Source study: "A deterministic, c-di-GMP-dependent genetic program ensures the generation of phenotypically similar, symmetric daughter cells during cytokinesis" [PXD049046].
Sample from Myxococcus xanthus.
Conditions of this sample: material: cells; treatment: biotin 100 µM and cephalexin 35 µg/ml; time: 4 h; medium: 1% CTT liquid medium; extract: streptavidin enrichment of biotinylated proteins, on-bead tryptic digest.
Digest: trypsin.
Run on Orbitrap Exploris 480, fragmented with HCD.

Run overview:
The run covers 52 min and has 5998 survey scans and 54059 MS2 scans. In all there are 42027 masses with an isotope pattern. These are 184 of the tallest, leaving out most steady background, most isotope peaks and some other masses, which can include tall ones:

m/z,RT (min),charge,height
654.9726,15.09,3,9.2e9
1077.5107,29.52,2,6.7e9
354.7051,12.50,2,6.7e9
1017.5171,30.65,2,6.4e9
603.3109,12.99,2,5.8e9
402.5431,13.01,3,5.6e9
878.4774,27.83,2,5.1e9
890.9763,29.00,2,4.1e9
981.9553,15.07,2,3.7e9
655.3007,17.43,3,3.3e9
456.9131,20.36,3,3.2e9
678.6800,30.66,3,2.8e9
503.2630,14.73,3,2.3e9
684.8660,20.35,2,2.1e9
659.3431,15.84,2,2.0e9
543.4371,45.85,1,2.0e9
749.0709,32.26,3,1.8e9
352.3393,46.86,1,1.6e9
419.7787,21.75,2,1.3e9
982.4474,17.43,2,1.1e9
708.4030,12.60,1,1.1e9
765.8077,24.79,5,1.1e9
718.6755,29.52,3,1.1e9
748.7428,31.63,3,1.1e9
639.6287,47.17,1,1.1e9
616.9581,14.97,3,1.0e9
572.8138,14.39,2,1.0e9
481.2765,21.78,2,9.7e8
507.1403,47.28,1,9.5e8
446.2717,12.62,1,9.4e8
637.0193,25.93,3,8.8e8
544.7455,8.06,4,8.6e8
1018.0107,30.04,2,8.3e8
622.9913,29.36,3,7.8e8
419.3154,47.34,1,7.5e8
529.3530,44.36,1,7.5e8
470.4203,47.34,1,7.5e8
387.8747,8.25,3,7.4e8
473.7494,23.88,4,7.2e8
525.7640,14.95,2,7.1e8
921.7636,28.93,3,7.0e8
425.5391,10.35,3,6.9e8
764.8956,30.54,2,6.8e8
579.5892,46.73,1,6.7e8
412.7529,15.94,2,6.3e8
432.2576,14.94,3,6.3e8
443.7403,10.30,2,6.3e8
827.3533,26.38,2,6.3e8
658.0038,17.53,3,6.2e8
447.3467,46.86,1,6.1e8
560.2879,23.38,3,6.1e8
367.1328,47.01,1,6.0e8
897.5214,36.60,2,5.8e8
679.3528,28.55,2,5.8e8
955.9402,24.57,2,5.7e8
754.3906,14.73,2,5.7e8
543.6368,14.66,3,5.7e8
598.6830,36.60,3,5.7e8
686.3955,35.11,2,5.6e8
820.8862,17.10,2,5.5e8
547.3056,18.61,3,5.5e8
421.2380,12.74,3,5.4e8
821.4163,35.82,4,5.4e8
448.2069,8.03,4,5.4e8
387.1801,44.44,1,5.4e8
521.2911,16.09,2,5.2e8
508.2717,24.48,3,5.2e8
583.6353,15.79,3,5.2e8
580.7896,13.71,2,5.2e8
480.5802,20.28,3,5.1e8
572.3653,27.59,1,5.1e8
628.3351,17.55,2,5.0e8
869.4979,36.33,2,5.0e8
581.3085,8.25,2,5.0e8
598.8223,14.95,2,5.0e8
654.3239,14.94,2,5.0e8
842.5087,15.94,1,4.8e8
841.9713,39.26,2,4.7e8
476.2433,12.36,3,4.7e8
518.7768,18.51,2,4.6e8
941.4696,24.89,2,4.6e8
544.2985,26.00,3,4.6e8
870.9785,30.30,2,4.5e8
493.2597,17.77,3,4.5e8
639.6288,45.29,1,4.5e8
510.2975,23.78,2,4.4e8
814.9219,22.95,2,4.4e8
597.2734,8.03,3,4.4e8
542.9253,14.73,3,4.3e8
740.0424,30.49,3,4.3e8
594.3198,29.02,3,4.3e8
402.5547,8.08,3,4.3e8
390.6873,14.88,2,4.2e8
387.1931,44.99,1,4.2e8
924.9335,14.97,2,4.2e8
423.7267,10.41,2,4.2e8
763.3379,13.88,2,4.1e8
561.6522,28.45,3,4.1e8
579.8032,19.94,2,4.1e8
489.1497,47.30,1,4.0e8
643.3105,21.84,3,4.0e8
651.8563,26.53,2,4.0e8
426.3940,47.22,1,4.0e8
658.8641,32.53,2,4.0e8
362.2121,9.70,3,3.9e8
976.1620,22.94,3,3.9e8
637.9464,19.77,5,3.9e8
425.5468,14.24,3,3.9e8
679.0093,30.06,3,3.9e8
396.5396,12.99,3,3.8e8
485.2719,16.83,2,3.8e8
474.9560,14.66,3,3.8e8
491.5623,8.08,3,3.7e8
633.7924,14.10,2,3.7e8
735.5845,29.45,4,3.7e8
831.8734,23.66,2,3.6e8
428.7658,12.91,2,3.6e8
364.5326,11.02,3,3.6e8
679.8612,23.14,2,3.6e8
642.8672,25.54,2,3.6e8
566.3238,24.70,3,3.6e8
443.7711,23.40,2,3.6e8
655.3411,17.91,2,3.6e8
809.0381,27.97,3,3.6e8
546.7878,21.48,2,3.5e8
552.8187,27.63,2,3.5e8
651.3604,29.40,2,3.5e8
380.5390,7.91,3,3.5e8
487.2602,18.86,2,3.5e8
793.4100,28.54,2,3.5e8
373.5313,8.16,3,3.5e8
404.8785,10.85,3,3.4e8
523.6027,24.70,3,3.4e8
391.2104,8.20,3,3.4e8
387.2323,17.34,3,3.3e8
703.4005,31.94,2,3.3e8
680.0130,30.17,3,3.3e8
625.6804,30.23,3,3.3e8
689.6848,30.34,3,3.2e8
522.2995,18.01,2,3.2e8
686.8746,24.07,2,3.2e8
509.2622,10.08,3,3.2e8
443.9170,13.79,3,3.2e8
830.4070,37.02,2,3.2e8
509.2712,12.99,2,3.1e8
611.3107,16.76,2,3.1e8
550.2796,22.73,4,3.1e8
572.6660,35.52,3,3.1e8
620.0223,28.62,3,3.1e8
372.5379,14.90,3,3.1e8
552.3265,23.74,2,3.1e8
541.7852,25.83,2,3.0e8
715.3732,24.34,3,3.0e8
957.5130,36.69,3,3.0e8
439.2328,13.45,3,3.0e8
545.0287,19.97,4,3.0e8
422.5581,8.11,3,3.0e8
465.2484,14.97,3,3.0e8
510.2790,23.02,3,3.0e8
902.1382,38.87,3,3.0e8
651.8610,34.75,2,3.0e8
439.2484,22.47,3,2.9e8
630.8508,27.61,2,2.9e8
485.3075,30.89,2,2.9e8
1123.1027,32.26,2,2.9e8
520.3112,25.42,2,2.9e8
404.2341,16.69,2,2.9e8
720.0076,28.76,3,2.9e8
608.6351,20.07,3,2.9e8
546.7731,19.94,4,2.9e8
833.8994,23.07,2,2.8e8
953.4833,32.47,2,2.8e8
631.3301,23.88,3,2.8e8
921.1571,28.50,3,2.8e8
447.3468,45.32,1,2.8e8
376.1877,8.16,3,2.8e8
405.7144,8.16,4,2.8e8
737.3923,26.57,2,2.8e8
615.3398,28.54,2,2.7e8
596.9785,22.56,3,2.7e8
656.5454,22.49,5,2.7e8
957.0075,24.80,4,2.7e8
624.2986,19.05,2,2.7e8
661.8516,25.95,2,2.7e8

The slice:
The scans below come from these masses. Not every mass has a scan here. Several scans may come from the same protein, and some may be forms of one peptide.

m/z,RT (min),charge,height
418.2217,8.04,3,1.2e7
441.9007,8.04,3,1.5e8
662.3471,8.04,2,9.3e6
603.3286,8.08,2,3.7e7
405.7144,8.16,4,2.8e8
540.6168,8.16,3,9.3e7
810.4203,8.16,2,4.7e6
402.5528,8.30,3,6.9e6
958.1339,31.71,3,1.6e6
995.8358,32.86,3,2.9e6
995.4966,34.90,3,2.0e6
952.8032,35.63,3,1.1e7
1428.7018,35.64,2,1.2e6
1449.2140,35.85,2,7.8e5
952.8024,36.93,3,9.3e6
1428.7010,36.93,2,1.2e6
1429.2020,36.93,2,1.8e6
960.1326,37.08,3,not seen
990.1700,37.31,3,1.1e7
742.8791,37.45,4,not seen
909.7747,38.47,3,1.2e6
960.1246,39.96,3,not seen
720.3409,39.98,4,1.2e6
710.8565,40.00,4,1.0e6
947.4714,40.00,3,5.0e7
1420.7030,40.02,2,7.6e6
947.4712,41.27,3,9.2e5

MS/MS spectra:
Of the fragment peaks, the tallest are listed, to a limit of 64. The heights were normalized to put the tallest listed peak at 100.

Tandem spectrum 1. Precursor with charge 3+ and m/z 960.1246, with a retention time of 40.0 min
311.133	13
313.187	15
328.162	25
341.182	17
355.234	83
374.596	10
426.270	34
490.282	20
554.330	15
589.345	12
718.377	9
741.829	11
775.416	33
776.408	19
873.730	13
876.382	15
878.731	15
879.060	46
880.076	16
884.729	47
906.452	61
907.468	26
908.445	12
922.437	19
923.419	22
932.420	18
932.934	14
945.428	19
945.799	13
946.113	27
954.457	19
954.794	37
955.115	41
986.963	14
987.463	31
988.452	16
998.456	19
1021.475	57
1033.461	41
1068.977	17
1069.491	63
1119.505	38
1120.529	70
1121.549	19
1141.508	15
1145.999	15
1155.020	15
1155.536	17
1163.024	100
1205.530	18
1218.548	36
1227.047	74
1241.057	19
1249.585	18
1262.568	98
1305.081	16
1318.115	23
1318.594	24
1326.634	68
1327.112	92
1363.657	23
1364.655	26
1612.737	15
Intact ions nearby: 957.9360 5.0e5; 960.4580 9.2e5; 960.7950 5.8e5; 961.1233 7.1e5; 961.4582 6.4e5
Matched peaks: no assignments
Putative IDs: unassigned

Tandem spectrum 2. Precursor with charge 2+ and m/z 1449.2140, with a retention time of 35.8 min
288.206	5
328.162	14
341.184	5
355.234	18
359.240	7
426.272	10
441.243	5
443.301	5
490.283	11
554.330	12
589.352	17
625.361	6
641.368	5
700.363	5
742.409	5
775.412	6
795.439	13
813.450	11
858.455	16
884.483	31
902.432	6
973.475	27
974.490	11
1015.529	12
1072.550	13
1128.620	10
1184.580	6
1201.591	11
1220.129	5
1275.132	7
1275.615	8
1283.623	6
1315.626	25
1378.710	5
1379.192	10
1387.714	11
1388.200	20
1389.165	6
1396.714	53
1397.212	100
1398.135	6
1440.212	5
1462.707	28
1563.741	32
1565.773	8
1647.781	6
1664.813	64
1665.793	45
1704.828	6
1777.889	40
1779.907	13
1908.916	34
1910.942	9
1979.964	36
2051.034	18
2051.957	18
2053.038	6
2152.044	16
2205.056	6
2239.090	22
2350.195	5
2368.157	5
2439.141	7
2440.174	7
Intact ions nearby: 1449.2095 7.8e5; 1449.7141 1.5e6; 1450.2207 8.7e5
Matched peaks: 288.206: y_2, 359.240: y_3, 490.283: y_4, 589.352: y_5, 775.412: y_7, 355.234: b_3, 426.272: b_4, 554.330: b_5, 641.368: b_6, 742.409: b_7, 813.450: b_8, 884.483: b_9, 1015.529: b_10, 1128.620: b_11, 2239.090: y_20-18, 795.439: b_8-18, 1440.212: precursor-18^2+
Putative IDs:
1. LIQAQSTAAMLTTFNEVDM[Carbamidomethyl]GEVMALR, 30%
2. LIQAQSTAAMLTTFNE[Carbamidomethyl]VDMGEVMALR, 15%
3. LIQAQSTAAM[Carbamidomethyl]LTTFNEVDMGEVMALR, 10%
4. LIQAQSTAAMLTTFNEVD[Carbamidomethyl]MGEVMALR, 10%
These differ only in where the modification sits.

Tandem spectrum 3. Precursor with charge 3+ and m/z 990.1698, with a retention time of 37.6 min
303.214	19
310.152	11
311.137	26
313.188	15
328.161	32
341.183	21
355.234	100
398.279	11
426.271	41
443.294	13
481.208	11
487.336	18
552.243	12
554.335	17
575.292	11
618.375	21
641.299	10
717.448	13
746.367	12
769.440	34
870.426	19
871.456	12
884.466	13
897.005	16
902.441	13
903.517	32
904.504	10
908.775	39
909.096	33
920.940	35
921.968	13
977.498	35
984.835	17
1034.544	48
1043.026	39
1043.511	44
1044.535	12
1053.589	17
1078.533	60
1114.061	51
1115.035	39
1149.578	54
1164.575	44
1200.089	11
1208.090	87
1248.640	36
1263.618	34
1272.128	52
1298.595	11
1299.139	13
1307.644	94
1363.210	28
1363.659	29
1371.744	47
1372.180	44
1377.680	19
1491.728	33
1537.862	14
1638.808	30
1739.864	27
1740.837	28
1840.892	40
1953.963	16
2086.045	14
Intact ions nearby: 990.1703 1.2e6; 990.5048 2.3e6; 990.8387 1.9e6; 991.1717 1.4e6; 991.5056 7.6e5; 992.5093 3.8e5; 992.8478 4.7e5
Matched peaks: 303.214: y_2, 487.336: y_4, 618.375: y_5, 717.448: y_6, 903.517: y_8, 1034.544: y_9, 1149.578: y_10, 575.292: y_10^2+, 1248.640: y_11, 1377.680: y_12, 1491.728: y_13, 746.367: y_13^2+, 1638.808: y_14, 1739.864: y_15, 870.426: y_15^2+, 1840.892: y_16, 920.940: y_16^2+, 1953.963: y_17, 977.498: y_17^2+, 1043.026: y_18^2+, 1078.533: y_19^2+, 1114.061: y_20^2+, 1164.575: y_21^2+, 1208.090: y_22^2+, 1272.128: y_23^2+, 1307.644: y_24^2+, 355.234: b_3, 426.271: b_4, 554.335: b_5, 1263.618: y_23-17^2+, 1299.139: y_24-17^2+, 398.279: a_4, 313.188: internal-IQA, 328.161: internal-QAQ
Putative IDs:
1. LIQAQSTAAMLTTFNEVDMGEVMALRK, 99%

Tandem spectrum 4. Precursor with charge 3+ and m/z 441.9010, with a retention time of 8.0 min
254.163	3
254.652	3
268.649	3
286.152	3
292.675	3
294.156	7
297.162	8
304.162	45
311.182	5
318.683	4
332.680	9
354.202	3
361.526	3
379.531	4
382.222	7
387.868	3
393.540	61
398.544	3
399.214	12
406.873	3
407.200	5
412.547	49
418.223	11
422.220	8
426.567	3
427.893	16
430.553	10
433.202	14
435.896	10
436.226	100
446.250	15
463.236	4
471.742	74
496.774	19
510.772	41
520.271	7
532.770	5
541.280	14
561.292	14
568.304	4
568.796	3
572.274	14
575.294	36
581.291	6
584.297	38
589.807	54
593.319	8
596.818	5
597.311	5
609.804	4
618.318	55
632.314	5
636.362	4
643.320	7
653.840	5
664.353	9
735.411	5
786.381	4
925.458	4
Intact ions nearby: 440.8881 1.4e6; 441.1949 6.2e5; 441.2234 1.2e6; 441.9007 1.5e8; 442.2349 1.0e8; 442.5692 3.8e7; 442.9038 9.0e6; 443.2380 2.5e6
Matched peaks: 304.162: y_2, 433.202: y_3, 471.742: y_8^2+, 399.214: y_10^3+, 418.223: y_11^3+, 382.222: b_4, 593.319: b_6, 297.162: b_6^2+, 664.353: b_7, 332.680: b_7^2+, 446.250: b_9^2+, 510.772: b_10^2+, 575.294: b_11^2+, 286.152: y_2-18, 572.274: y_4-17, 643.320: y_5-17, 925.458: y_8-17, 541.280: y_9-17^2+, 589.807: y_10-17^2+, 618.318: y_11-17^2+, 636.362: a_7, 435.896: precursor-18^3+, 436.226: precursor-17^3+, 254.163: internal-PR, 311.182: internal-GPR
Putative IDs:
1. AGPRPNAAREER, 99%

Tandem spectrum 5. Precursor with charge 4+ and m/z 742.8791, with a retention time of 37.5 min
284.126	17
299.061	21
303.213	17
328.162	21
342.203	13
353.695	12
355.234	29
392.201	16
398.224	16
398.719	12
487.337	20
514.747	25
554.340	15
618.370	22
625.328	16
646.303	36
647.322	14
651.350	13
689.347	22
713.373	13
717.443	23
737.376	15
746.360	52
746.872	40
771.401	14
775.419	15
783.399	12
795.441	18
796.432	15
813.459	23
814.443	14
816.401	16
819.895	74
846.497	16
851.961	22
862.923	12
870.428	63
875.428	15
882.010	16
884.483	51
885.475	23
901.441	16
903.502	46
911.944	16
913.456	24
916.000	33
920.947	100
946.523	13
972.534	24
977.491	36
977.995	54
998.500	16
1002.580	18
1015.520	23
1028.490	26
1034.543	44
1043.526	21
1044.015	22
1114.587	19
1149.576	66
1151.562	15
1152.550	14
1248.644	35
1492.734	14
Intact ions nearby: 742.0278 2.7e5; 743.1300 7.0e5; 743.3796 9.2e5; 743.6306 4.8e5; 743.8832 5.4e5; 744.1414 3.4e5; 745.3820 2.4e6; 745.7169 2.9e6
The same neutral mass as scan 3, in a different charge state and at about the same time. The peaks in common include that scan's y_8, y_9, y_10, y_11, y_13^2+, y_15^2+, y_16^2+ and y_17^2+.
Matched peaks: 303.213: y_2, 487.337: y_4, 618.370: y_5, 717.443: y_6, 846.497: y_7, 903.502: y_8, 1034.543: y_9, 1149.576: y_10, 1248.644: y_11, 689.347: y_12^2+, 746.360: y_13^2+, 819.895: y_14^2+, 870.428: y_15^2+, 920.947: y_16^2+, 977.491: y_17^2+, 355.234: b_3, 554.340: b_5, 813.459: b_8, 884.483: b_9, 1015.520: b_10, 737.376: y_13-18^2+, 911.944: y_16-18^2+, 795.441: b_8-18, 796.432: b_8-17, 998.500: b_10-17, 328.162: internal-QAQ, 977.995: y_17^2+ M+1
Putative IDs:
1. LIQAQSTAAMLTTFNEVDMGEVMALRK, 99%

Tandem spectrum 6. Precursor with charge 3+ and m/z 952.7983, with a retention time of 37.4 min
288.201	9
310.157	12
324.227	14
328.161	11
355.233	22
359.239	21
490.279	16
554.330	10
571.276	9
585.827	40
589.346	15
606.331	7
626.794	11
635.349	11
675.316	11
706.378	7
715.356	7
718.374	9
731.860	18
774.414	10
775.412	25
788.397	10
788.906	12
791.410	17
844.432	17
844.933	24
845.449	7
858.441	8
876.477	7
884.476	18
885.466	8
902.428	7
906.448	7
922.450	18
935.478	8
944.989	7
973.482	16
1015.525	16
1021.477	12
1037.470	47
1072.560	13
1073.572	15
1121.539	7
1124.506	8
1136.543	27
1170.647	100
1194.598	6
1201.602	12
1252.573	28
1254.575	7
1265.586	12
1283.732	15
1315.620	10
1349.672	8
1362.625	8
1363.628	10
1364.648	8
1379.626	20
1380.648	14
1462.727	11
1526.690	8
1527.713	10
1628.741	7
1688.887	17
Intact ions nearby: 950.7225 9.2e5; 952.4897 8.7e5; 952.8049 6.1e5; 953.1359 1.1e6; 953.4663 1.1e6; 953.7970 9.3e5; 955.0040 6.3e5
Compared with scan 5, the neutral mass is about 112.11 Da lighter. Recurring here: scan 5's b_3, b_5, b_9 and b_10. Moved by the same mass: that scan's y_9 to 922.450 (y_8 here), y_10 to 1037.470 (y_9 here), y_11 to 1136.543 (y_10 here).
Matched peaks: 288.201: y_2, 359.239: y_3, 490.279: y_4, 589.346: y_5, 775.412: y_7, 922.450: y_8, 1037.470: y_9, 1136.543: y_10, 1265.586: y_11, 1379.626: y_12, 1526.690: y_13, 1315.620: y_24^2+, 355.233: b_3, 554.330: b_5, 884.476: b_9, 1015.525: b_10, 973.482: y_9-64, 1363.628: y_25-17^2+, 328.161: internal-QAQ
Putative IDs:
1. LIQAQSTAAMLTTFNEVDM[Oxidation]GEVMALR, 99%

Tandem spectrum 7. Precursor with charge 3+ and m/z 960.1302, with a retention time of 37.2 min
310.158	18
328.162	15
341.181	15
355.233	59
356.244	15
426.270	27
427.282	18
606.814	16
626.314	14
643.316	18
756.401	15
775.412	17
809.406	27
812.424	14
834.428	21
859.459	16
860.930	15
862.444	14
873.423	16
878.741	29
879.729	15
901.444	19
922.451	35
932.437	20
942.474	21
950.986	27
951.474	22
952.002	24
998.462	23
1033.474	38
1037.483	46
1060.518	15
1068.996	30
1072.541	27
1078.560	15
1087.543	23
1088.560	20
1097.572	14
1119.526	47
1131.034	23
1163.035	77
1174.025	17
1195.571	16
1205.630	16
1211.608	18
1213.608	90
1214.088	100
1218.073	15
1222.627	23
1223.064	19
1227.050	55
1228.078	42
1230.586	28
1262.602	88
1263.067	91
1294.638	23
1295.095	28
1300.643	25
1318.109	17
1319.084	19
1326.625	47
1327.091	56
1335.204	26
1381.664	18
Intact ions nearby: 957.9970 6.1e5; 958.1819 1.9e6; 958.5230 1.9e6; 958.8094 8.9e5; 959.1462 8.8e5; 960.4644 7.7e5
Matched peaks: 775.412: y_7, 922.451: y_8, 1037.483: y_9, 932.437: y_16^2+, 1033.474: y_18^2+, 1068.996: y_19^2+, 1119.526: y_20^2+, 1163.035: y_21^2+, 1227.050: y_22^2+, 1262.602: y_23^2+, 1326.625: y_24^2+, 355.233: b_3, 426.270: b_4, 1131.034: y_21-64^2+, 1218.073: y_22-18^2+, 1230.586: y_23-64^2+, 1318.109: y_24-17^2+, 328.162: internal-QAQ
Putative IDs:
1. LIQAQSTAAMLTTFNEVDM[Oxidation]GEVMALR and a sodium ion in place of a proton (+21.982 Da), position not fixed by the fragments, 40%

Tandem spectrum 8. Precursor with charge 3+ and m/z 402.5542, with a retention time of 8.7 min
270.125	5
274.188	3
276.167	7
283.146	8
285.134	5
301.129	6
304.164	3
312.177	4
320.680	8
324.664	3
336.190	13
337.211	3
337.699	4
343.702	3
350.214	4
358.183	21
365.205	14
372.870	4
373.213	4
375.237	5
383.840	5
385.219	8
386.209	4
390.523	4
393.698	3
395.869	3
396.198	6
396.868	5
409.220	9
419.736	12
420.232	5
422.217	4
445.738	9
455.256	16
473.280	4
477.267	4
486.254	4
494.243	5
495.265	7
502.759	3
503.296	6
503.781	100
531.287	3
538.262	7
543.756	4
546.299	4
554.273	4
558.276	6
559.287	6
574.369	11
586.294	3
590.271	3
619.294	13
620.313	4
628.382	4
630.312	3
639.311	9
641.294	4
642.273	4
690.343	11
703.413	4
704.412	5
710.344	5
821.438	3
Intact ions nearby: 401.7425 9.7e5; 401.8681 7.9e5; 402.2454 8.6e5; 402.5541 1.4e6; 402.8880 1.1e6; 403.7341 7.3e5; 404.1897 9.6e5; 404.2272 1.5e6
Matched peaks: 419.736: y_8^2+, 455.256: y_9^2+, 503.781: y_10^2+, 336.190: y_10^3+, 821.438: y_8-17, 495.265: y_10-17^2+, 559.287: y_11-17^2+
Putative IDs:
1. AQPAGPRPNAAR, 90%
Apparently also in the isolation window: RAHEATEYAR, 3+, precursor 401.87. Ions: 365.205: b_3, 409.220: y_3, 494.243: b_4, 538.262: y_4, 639.311: y_5, 710.344: y_6

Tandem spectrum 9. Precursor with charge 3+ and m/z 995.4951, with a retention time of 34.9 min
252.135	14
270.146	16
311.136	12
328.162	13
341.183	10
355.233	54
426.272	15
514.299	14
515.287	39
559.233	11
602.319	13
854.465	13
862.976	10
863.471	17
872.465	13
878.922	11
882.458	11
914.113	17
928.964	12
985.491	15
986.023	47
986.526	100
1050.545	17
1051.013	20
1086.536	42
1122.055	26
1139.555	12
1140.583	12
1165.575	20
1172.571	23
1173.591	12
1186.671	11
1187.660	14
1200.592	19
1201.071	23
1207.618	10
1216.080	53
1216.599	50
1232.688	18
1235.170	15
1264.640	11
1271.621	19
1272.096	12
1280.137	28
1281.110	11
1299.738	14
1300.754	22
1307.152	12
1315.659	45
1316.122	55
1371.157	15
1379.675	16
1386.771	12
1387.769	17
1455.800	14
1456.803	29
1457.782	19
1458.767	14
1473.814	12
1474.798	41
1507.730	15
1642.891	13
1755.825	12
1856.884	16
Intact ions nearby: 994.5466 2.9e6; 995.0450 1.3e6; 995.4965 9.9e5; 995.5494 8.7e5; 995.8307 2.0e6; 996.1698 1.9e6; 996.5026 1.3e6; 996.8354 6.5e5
Compared with scan 3, this peptide measures about 15.98 Da heavier. Recurring here: scan 3's b_3 and b_4. Moved by the same mass: scan 3's y_10 to 1165.575, y_11 to 1264.640, y_13 to 1507.730, y_15 to 1755.825, y_16 to 1856.884.
Matched peaks: 1050.545: y_9, 1165.575: y_10, 1264.640: y_11, 1507.730: y_13, 1755.825: y_15, 1856.884: y_16, 928.964: y_16^2+, 985.491: y_17^2+, 1051.013: y_18^2+, 1086.536: y_19^2+, 1122.055: y_20^2+, 1172.571: y_21^2+, 1216.080: y_22^2+, 1280.137: y_23^2+, 1315.659: y_24^2+, 1379.675: y_25^2+, 355.233: b_3, 426.272: b_4, 1271.621: y_23-17^2+, 1371.157: y_25-17^2+, 328.162: internal-QAQ
Putative IDs:
1. LIQAQSTAAMLTTFNEVDMGEVM[Oxidation]ALRK, 55%
2. LIQAQSTAAMLTTFNEVDM[Oxidation]GEVMALRK, 30%
These differ only in where the modification sits.

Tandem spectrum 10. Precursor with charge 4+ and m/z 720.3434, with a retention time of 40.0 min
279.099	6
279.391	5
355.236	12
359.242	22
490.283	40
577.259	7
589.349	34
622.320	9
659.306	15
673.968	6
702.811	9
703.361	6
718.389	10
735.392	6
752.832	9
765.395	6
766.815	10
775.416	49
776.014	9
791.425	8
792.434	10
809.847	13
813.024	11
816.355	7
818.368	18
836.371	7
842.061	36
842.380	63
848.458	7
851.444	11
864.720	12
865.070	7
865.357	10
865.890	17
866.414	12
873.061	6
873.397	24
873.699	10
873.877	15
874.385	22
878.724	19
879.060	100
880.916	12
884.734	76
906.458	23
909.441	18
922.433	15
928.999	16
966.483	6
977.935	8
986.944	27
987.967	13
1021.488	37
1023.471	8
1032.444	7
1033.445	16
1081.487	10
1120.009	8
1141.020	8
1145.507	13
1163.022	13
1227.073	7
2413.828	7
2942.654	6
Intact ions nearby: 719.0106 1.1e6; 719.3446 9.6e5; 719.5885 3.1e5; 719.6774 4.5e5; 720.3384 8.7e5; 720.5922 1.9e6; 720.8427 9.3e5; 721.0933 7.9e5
Matched peaks: 359.242: y_3, 490.283: y_4, 589.349: y_5, 718.389: y_6, 775.416: y_7, 906.458: y_8, 1021.488: y_9, 1163.022: y_21^2+, 355.236: b_3, 816.355: y_14-18^2+
Putative IDs:
1. LIQAQSTAAMLTTFNEVDMGEVMALR plus a potassium ion in place of a proton (+37.956 Da), site not determined, 40%

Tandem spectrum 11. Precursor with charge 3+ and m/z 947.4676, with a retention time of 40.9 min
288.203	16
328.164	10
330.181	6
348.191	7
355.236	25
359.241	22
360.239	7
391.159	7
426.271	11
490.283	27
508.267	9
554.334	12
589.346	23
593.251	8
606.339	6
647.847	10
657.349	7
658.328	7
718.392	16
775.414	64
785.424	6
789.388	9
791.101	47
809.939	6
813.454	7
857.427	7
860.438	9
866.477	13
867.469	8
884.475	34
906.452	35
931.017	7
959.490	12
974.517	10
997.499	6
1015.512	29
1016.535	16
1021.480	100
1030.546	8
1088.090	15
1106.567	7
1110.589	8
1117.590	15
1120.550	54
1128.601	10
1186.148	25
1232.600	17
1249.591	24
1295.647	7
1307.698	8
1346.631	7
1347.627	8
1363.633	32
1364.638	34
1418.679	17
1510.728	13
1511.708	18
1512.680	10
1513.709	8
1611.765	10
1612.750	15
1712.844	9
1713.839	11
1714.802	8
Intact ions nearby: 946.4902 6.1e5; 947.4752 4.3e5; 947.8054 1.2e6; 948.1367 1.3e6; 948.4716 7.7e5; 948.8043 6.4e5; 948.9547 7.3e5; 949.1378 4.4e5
Against scan 6, the neutral mass is about 15.99 Da lighter. Shared peaks include scan 6's b_5, b_9, b_10, y_2, y_3, y_4, y_5 and y_7. Moved by the same mass: that scan's y_8 to 906.452, y_9 to 1021.480, y_10 to 1120.550, y_11 to 1249.591, y_12 to 1363.633.
Matched peaks: 288.203: y_2, 359.241: y_3, 490.283: y_4, 589.346: y_5, 718.392: y_6, 775.414: y_7, 906.452: y_8, 1021.480: y_9, 1120.550: y_10, 1249.591: y_11, 1363.633: y_12, 1510.728: y_13, 1611.765: y_14, 355.236: b_3, 426.271: b_4, 554.334: b_5, 813.454: b_8, 884.475: b_9, 1015.512: b_10, 1128.601: b_11, 1346.631: y_12-17, 866.477: b_9-18, 867.469: b_9-17, 997.499: b_10-18, 1110.589: b_11-18, 328.164: internal-QAQ, 391.159: internal-FNE, 1347.627: y_12-17 M+1, 1364.638: y_12 M+1
Putative IDs:
1. LIQAQSTAAMLTTFNEVDMGEVMALR, 99%

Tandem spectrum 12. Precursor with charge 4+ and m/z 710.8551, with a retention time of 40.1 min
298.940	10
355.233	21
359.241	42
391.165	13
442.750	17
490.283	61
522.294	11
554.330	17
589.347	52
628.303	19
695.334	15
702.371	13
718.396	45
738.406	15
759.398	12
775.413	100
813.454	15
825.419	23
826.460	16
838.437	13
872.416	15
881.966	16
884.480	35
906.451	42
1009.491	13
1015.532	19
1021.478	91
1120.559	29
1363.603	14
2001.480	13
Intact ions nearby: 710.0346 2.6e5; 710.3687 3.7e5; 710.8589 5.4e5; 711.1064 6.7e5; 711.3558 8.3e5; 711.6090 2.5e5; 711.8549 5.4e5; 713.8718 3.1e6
The same neutral mass as scan 11, at another charge. Recurring here: scan 11's y_3, y_4, y_5, y_6, y_7, y_8, y_9 and y_10.
Matched peaks: 359.241: y_3, 490.283: y_4, 589.347: y_5, 718.396: y_6, 775.413: y_7, 906.451: y_8, 1021.478: y_9, 1120.559: y_10, 355.233: b_3, 554.330: b_5, 813.454: b_8, 884.480: b_9, 1015.532: b_10
Putative IDs:
1. LIQAQSTAAMLTTFNEVDMGEVMALR, 99%

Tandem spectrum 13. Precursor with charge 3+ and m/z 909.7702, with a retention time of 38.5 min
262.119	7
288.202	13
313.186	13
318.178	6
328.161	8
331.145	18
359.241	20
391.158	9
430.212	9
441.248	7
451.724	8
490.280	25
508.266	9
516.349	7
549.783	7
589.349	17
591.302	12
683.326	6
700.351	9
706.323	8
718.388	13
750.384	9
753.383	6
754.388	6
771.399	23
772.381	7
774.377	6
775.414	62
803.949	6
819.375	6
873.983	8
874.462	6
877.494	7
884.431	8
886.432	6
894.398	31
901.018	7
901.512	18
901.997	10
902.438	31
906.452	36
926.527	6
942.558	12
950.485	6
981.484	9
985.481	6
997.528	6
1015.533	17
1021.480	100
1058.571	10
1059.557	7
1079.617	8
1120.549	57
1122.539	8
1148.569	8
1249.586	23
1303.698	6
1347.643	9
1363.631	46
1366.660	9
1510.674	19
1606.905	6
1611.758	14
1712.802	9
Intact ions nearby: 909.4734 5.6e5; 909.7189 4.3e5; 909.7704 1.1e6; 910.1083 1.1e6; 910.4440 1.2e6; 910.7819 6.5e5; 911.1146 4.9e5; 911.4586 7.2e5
Compared with scan 11, this peptide measures about 113.09 Da lighter. The peaks in common include that scan's y_6, y_7, y_8, y_9, y_10, y_11, y_12 and y_14. Shifted by that mass: scan 11's b_4 to 313.186 (b_3 here), b_5 to 441.248 (b_4 here), b_8 to 700.351 (b_7 here), b_9 to 771.399 (b_8 here), b_10 to 902.438 (b_9 here).
Matched peaks: 288.202: y_2, 359.241: y_3, 490.280: y_4, 589.349: y_5, 718.388: y_6, 775.414: y_7, 906.452: y_8, 1021.480: y_9, 1120.549: y_10, 1249.586: y_11, 1363.631: y_12, 1510.674: y_13, 1611.758: y_14, 1712.802: y_15, 313.186: b_3, 441.248: b_4, 700.351: b_7, 771.399: b_8, 902.438: b_9, 1015.533: b_10, 683.326: b_7-17, 753.383: b_8-18, 884.431: b_9-18, 997.528: b_10-18, 1347.643: b_13-17, 262.119: internal-FN, 328.161: internal-QAQ, 391.158: internal-FNE
Putative IDs:
1. IQAQSTAAMLTTFNEVDMGEVMALR, 90%

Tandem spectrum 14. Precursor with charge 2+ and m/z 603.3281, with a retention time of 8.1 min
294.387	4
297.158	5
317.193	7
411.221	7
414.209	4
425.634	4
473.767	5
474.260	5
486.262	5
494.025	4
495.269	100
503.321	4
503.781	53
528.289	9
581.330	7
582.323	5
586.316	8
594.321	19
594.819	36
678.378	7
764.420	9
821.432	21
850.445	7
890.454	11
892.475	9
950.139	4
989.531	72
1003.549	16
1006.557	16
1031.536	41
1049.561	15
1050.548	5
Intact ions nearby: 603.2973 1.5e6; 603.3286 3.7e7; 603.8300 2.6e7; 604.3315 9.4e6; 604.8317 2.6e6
Matched peaks: 317.193: y_3, 528.289: y_5, 1006.557: y_10, 503.781: y_10^2+, 297.158: b_3, 678.378: b_7, 1031.536: b_11, 414.209: y_4-17, 764.420: y_7-17, 821.432: y_8-17, 411.221: y_8-17^2+, 892.475: y_9-17, 989.531: y_10-17, 495.269: y_10-17^2+, 1003.549: a_11, 594.321: precursor-18^2+, 594.819: precursor-17^2+
Putative IDs:
1. AQPAGPRPNAAR, 90%

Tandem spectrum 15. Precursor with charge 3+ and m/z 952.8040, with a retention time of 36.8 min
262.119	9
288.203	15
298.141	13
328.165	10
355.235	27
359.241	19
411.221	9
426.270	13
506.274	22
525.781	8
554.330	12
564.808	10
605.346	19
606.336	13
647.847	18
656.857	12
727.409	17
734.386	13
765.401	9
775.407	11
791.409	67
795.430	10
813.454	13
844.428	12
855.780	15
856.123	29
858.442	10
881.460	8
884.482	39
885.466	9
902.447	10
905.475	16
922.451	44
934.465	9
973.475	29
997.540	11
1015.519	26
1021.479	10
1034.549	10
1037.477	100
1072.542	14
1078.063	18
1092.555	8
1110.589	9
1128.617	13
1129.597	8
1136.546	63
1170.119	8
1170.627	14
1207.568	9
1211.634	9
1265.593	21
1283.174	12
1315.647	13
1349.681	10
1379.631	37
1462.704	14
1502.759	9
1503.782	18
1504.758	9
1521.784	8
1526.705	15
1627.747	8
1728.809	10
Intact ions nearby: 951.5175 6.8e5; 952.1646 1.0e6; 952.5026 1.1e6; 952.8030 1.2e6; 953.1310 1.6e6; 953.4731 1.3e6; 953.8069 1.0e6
The same precursor as scan 6. A modification may sit on another residue here, which would move the fragments between the two sites. Shared peaks include scan 6's y_2, y_3, y_8, y_9, y_10, y_11, y_12 and y_13.
Matched peaks: 288.203: y_2, 359.241: y_3, 506.274: y_4, 605.346: y_5, 734.386: y_6, 791.409: y_7, 922.451: y_8, 1037.477: y_9, 1136.546: y_10, 1265.593: y_11, 1379.631: y_12, 1526.705: y_13, 1627.747: y_14, 1728.809: y_15, 355.235: b_3, 426.270: b_4, 554.330: b_5, 813.454: b_8, 884.482: b_9, 1015.519: b_10, 1128.617: b_11, 727.409: y_7-64, 973.475: y_9-64, 1072.542: y_10-64, 1462.704: y_13-64, 1207.568: y_22-17^2+, 795.430: b_8-18, 1110.589: b_11-18, 1211.634: b_12-18, 262.119: internal-FN, 328.165: internal-QAQ
Putative IDs:
1. LIQAQSTAAMLTTFNEVDMGEVM[Oxidation]ALR, 99%

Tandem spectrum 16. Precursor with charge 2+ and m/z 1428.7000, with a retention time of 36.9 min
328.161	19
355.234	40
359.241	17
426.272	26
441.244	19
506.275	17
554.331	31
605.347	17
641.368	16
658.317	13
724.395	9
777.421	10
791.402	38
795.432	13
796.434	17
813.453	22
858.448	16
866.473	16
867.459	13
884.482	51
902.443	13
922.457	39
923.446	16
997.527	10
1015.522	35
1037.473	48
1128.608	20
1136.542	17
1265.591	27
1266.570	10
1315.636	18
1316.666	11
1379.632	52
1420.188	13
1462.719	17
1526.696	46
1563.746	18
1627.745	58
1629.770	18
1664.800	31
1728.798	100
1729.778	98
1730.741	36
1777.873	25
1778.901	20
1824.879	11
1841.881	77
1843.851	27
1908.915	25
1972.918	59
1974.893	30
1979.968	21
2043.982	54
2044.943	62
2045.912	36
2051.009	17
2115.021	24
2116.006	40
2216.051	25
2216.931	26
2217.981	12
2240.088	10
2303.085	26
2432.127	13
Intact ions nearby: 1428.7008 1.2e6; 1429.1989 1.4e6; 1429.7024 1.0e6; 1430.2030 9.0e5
Same neutral mass as scan 15, at another charge and at about the same time. Shared peaks include scan 15's y_8, y_9, y_10, y_11, y_12, y_13, y_14 and y_15.
Matched peaks: 359.241: y_3, 506.275: y_4, 605.347: y_5, 791.402: y_7, 922.457: y_8, 1037.473: y_9, 1136.542: y_10, 1265.591: y_11, 1379.632: y_12, 1526.696: y_13, 1627.745: y_14, 1728.798: y_15, 1841.881: y_16, 1972.918: y_17, 2043.982: y_18, 2115.021: y_19, 2216.051: y_20, 2303.085: y_21, 1315.636: y_24^2+, 355.234: b_3, 426.272: b_4, 554.331: b_5, 641.368: b_6, 813.453: b_8, 884.482: b_9, 1015.522: b_10, 1128.608: b_11, 858.448: y_8-64, 1563.746: y_14-64, 1664.800: y_15-64, 1777.873: y_16-64, 1824.879: y_16-17, 1908.915: y_17-64, 1979.968: y_18-64, 2051.009: y_19-64, 724.395: b_7-18, 795.432: b_8-18, 796.434: b_8-17, 866.473: b_9-18, 867.459: b_9-17, 997.527: b_10-18, 1420.188: precursor-17^2+, 328.161: internal-QAQ, 441.244: internal-IQAQ
Putative IDs:
1. LIQAQSTAAMLTTFNEVDMGEVM[Oxidation]ALR, 99%

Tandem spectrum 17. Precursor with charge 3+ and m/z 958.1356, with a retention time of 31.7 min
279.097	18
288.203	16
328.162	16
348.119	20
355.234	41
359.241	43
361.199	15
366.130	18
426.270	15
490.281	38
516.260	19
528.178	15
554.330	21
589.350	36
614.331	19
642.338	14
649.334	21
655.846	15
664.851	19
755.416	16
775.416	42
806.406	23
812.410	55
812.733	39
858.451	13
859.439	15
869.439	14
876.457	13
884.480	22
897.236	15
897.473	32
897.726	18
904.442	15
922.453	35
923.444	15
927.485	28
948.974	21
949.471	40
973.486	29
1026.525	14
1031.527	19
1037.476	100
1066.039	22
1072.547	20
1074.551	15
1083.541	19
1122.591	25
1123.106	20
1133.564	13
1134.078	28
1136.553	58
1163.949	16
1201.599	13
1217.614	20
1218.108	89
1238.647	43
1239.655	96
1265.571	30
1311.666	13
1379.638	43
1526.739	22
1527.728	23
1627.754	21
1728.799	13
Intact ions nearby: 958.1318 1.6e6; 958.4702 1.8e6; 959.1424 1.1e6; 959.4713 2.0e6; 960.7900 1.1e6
Compared with scan 15, this peptide measures about 15.99 Da heavier. Shared peaks include scan 15's y_3, y_8, y_9, y_10, y_11, y_12, y_14 and y_15. Shifted by that mass: scan 15's b_10 to 1031.527.
Matched peaks: 288.203: y_2, 359.241: y_3, 490.281: y_4, 589.350: y_5, 775.416: y_7, 922.453: y_8, 1037.476: y_9, 1136.553: y_10, 1265.571: y_11, 1379.638: y_12, 1627.754: y_14, 1728.799: y_15, 355.234: b_3, 426.270: b_4, 554.330: b_5, 884.480: b_9, 1031.527: b_10, 858.451: y_8-64, 904.442: y_8-18, 1072.547: y_10-64, 328.162: internal-QAQ
Putative IDs:
1. LIQAQSTAAM[Oxidation]LTTFNEVDM[Oxidation]GEVMALR, 99%

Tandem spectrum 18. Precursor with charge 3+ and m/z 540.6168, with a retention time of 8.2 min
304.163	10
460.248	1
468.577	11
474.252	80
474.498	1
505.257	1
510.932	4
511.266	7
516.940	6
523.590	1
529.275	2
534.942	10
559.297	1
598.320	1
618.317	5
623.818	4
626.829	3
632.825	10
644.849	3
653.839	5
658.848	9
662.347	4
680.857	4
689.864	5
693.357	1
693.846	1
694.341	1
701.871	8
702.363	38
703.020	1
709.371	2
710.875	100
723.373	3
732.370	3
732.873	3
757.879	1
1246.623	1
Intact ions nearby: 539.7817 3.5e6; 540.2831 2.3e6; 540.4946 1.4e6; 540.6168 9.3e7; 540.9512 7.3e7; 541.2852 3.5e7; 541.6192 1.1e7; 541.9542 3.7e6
Relative to scan 4, this peptide measures about 296.15 Da heavier. Shared peaks include that scan's y_2. Shifted by that mass, divided by the ion's charge: scan 4's b_10^2+ to 658.848 (b_13^2+ here), b_11^2+ to 723.373 (b_14^2+ here), y_11^3+ to 516.940 (y_14^3+ here).
Matched peaks: 304.163: y_2, 598.320: y_10^2+, 626.829: y_11^2+, 662.347: y_12^2+, 710.875: y_13^2+, 474.252: y_13^3+, 516.940: y_14^3+, 658.848: b_13^2+, 723.373: b_14^2+, 618.317: y_11-17^2+, 653.839: y_12-17^2+, 701.871: y_13-18^2+, 702.363: y_13-17^2+, 534.942: precursor-17^3+
Putative IDs:
1. AQPAGPRPNAAREER, 90%

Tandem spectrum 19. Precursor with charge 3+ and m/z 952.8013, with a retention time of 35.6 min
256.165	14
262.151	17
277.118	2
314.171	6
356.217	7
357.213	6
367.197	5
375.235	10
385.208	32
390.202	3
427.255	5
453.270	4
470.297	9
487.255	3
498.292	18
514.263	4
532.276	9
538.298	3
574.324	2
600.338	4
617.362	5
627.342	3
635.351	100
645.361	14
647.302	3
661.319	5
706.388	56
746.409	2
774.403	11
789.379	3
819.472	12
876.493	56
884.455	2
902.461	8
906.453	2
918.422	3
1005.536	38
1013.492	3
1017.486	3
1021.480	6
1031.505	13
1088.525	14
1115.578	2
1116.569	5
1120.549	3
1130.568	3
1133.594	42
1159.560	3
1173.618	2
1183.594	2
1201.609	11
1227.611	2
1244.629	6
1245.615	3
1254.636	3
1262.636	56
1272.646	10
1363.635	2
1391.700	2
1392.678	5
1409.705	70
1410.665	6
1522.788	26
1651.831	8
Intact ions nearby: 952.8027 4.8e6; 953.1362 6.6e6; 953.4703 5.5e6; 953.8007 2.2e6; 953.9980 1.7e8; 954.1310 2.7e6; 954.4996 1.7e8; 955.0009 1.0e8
Relative to scan 17, the neutral mass is about 16.00 Da lighter. Shifted by that mass: scan 17's y_8 to 906.453, y_9 to 1021.480, y_10 to 1120.549, y_12 to 1363.635.
Matched peaks: 906.453: y_8, 1021.480: y_9, 1120.549: y_10, 1363.635: y_12
Putative IDs:
1. LIQAQSTAAM[Oxidation]LTTFNEVDMGEVMALR, 60%

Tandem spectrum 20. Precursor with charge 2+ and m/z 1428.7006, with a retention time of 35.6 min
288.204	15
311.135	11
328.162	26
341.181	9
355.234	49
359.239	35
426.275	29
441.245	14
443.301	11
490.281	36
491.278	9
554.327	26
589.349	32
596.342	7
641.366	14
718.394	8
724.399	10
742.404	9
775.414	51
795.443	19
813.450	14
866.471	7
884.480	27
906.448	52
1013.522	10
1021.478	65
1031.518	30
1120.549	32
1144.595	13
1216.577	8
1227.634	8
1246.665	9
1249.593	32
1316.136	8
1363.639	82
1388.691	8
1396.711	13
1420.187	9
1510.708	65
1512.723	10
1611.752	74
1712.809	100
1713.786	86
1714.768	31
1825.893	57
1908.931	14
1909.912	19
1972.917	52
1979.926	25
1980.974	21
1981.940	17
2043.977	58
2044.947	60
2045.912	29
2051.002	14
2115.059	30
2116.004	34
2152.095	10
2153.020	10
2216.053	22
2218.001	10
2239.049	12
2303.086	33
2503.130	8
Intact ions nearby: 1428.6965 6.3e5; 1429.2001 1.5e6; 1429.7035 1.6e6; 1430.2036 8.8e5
Same precursor as scan 16. A modification may sit on another residue here, which would move the fragments between the two sites. Shared peaks include that scan's b_6, b_8, b_9, y_3, y_17, y_18, y_20 and y_21.
Matched peaks: 288.204: y_2, 359.239: y_3, 490.281: y_4, 589.349: y_5, 718.394: y_6, 775.414: y_7, 906.448: y_8, 1021.478: y_9, 1120.549: y_10, 1249.593: y_11, 1363.639: y_12, 1510.708: y_13, 1611.752: y_14, 1712.809: y_15, 1825.893: y_16, 1972.917: y_17, 2043.977: y_18, 2216.053: y_20, 2303.086: y_21, 355.234: b_3, 426.275: b_4, 554.327: b_5, 641.366: b_6, 742.404: b_7, 813.450: b_8, 884.480: b_9, 1031.518: b_10, 1144.595: b_11, 1908.931: y_17-64, 2051.002: y_19-64, 724.399: b_7-18, 795.443: b_8-18, 866.471: b_9-18, 1013.522: b_10-18, 1227.634: b_12-18, 1396.711: precursor-64^2+, 1420.187: precursor-17^2+, 328.162: internal-QAQ, 441.245: internal-IQAQ
Putative IDs:
1. LIQAQSTAAM[Oxidation]LTTFNEVDMGEVMALR, 99%

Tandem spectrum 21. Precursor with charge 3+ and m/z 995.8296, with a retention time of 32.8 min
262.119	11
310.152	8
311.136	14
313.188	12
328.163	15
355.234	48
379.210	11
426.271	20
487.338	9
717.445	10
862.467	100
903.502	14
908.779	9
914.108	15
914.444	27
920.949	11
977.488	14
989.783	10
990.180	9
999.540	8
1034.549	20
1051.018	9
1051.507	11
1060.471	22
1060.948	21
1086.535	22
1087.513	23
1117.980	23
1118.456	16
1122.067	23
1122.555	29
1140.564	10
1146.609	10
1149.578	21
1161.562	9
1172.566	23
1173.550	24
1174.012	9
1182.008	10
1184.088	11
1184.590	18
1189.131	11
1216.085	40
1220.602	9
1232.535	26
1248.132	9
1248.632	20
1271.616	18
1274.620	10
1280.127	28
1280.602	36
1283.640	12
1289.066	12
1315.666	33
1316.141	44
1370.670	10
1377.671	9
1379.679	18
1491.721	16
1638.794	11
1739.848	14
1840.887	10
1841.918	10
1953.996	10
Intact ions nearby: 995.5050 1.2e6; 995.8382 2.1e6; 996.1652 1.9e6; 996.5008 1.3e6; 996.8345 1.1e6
Against scan 3, this peptide measures about 16.98 Da heavier. The peaks in common include scan 3's y_12, y_13, y_14, y_15, y_16, y_16^2+, y_17 and y_17^2+. Moved by the same mass, divided by the ion's charge: that scan's y_23^2+ to 1280.602, y_24^2+ to 1316.141.
Matched peaks: 487.338: y_4, 717.445: y_6, 903.502: y_8, 1034.549: y_9, 1149.578: y_10, 1248.632: y_11, 1377.671: y_12, 1491.721: y_13, 1638.794: y_14, 1739.848: y_15, 1840.887: y_16, 920.949: y_16^2+, 1953.996: y_17, 977.488: y_17^2+, 1051.018: y_18^2+, 1086.535: y_19^2+, 1122.067: y_20^2+, 1172.566: y_21^2+, 1216.085: y_22^2+, 1280.602: y_23^2+, 1316.141: y_24^2+, 355.234: b_3, 426.271: b_4, 1140.564: y_21-64^2+, 1184.088: y_22-64^2+, 1271.616: y_23-18^2+, 262.119: internal-FN, 313.188: internal-IQA, 1184.590: y_22-64^2+ M+1
Putative IDs:
1. LIQAQ[Deamidated]STAAM[Oxidation]LTTFNEVDMGEVMALRK, 80%
2. LIQAQSTAAM[Oxidation]LTTFNEVDMGEVMALRK isolated at M+1, 10%
Deamidation and a 13C precursor both add about 1 Da.

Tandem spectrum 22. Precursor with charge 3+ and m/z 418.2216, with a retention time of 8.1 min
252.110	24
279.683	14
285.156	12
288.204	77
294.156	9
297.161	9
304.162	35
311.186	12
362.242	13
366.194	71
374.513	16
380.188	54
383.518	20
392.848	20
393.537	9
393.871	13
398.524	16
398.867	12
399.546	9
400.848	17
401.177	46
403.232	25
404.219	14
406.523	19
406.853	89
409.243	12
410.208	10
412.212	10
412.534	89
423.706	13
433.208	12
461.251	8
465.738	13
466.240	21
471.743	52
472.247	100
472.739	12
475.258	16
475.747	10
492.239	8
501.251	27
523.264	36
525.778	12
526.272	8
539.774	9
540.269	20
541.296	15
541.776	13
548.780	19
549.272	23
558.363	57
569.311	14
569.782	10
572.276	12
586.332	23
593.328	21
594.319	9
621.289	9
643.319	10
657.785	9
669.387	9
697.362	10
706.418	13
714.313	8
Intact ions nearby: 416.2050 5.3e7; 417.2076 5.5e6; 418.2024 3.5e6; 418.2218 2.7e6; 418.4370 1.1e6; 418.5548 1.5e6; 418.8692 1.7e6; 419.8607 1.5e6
Compared with scan 4, the neutral mass is about 71.04 Da lighter. The two peak together, so the shorter may have broken off the longer in the ion source. Shared peaks include scan 4's y_2, y_3 and y_8^2+. Shifted by that mass, divided by the ion's charge: scan 4's b_4 to 311.186 (b_3 here), b_7^2+ to 297.161 (b_6^2+ here), b_10^2+ to 475.258 (b_9^2+ here), b_11^2+ to 539.774 (b_10^2+ here).
Matched peaks: 304.162: y_2, 433.208: y_3, 366.194: y_6^2+, 471.743: y_8^2+, 311.186: b_3, 297.161: b_6^2+, 475.258: b_9^2+, 539.774: b_10^2+, 572.276: y_4-17, 643.319: y_5-17, 294.156: b_3-17, 466.240: b_9-18^2+
Putative IDs:
1. GPRPNAAREER, 99%

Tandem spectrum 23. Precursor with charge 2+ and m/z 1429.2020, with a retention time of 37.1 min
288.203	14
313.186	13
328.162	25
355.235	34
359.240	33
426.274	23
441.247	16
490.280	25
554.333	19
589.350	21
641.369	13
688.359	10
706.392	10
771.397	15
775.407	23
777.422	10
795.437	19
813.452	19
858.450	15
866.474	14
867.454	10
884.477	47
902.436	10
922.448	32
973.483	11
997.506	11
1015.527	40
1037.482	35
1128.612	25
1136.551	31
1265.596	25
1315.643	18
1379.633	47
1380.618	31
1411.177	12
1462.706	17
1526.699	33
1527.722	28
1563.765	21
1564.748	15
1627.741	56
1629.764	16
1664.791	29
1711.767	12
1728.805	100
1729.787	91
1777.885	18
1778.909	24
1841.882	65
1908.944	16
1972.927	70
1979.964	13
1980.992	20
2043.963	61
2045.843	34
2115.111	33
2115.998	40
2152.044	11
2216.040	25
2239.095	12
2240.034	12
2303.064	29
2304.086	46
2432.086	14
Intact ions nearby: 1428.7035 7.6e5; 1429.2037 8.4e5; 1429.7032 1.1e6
Matched peaks: 288.203: y_2, 359.240: y_3, 490.280: y_4, 589.350: y_5, 775.407: y_7, 922.448: y_8, 1037.482: y_9, 1136.551: y_10, 1265.596: y_11, 1379.633: y_12, 1526.699: y_13, 1627.741: y_14, 1728.805: y_15, 1841.882: y_16, 1972.927: y_17, 2043.963: y_18, 2216.040: y_20, 2303.064: y_21, 355.235: b_3, 426.274: b_4, 554.333: b_5, 641.369: b_6, 813.452: b_8, 884.477: b_9, 1015.527: b_10, 1128.612: b_11, 858.450: y_8-64, 973.483: y_9-64, 1315.643: y_12-64, 1462.706: y_13-64, 1664.791: y_15-64, 1711.767: y_15-17, 1777.885: y_16-64, 1979.964: y_18-64, 2152.044: y_20-64, 795.437: b_8-18, 866.474: b_9-18, 867.454: b_9-17, 997.506: b_10-18, 313.186: internal-IQA, 328.162: internal-QAQ, 441.247: internal-IQAQ, 2304.086: y_21 M+1
Putative IDs:
1. LIQAQSTAAMLTTFNEVDM[Oxidation]GEVMALR isolated at M+1, 99%

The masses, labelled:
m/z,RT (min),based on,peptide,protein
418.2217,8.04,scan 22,GPRPNAAREER,sucB
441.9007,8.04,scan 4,AGPRPNAAREER,sucB
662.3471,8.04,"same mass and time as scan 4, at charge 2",AGPRPNAAREER,sucB
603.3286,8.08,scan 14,AQPAGPRPNAAR,sucB
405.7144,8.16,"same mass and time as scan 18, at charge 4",AQPAGPRPNAAREER,sucB
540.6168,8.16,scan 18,AQPAGPRPNAAREER,sucB
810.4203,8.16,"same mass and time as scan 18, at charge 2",AQPAGPRPNAAREER,sucB
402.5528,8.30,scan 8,AQPAGPRPNAAR,sucB
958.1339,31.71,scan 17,LIQAQSTAAM[Oxidation]LTTFNEVDM[Oxidation]GEVMALR,sucB
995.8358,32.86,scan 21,LIQAQ[Deamidated]STAAM[Oxidation]LTTFNEVDMGEVMALRK (uncertain),sucB
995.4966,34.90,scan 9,LIQAQSTAAMLTTFNEVDMGEVM[Oxidation]ALRK (site uncertain),sucB
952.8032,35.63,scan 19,LIQAQSTAAM[Oxidation]LTTFNEVDMGEVMALR (uncertain),"sucB, if the peptide is right"
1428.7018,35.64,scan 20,LIQAQSTAAM[Oxidation]LTTFNEVDMGEVMALR,sucB
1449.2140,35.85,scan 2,LIQAQSTAAMLTTFNEVDM[Carbamidomethyl]GEVMALR (only a guess),"sucB, if the peptide is right"
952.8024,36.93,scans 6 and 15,LIQAQSTAAMLTTFNEVDMGEVM[Oxidation]ALR,sucB
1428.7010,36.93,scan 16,LIQAQSTAAMLTTFNEVDMGEVM[Oxidation]ALR,sucB
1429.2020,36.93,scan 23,LIQAQSTAAMLTTFNEVDM[Oxidation]GEVMALR isolated at M+1,sucB
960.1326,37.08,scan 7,"LIQAQSTAAMLTTFNEVDM[Oxidation]GEVMALR and a sodium ion in place of a proton (+21.982 Da), position not fixed by the fragments (only a guess)","sucB, if the peptide is right"
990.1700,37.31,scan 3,LIQAQSTAAMLTTFNEVDMGEVMALRK,sucB
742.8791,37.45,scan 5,LIQAQSTAAMLTTFNEVDMGEVMALRK,sucB
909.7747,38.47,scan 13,IQAQSTAAMLTTFNEVDMGEVMALR,sucB
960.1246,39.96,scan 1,not assigned,-
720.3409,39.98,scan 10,"LIQAQSTAAMLTTFNEVDMGEVMALR and a potassium ion in place of a proton (+37.956 Da), position not fixed by the fragments (only a guess)","sucB, if the peptide is right"
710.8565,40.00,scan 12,LIQAQSTAAMLTTFNEVDMGEVMALR,sucB
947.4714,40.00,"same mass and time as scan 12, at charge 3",LIQAQSTAAMLTTFNEVDMGEVMALR,sucB
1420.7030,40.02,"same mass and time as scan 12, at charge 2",LIQAQSTAAMLTTFNEVDMGEVMALR,sucB
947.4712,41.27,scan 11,LIQAQSTAAMLTTFNEVDMGEVMALR,sucB

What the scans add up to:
- Scans 3, 4, 5, 6, 8, 9, 11, 12, 13, 14, 15, 16, 17, 18, 20, 21, 22 and 23: 7 peptides of Dihydrolipoyllysine-residue succinyltransferase component of 2-oxoglutarate dehydrogenase complex (sucB, Q1CZK2). These scans cover residues 157-171 and 185-211 of its 398 residues. Scans 2, 7, 10 and 19 may belong here too.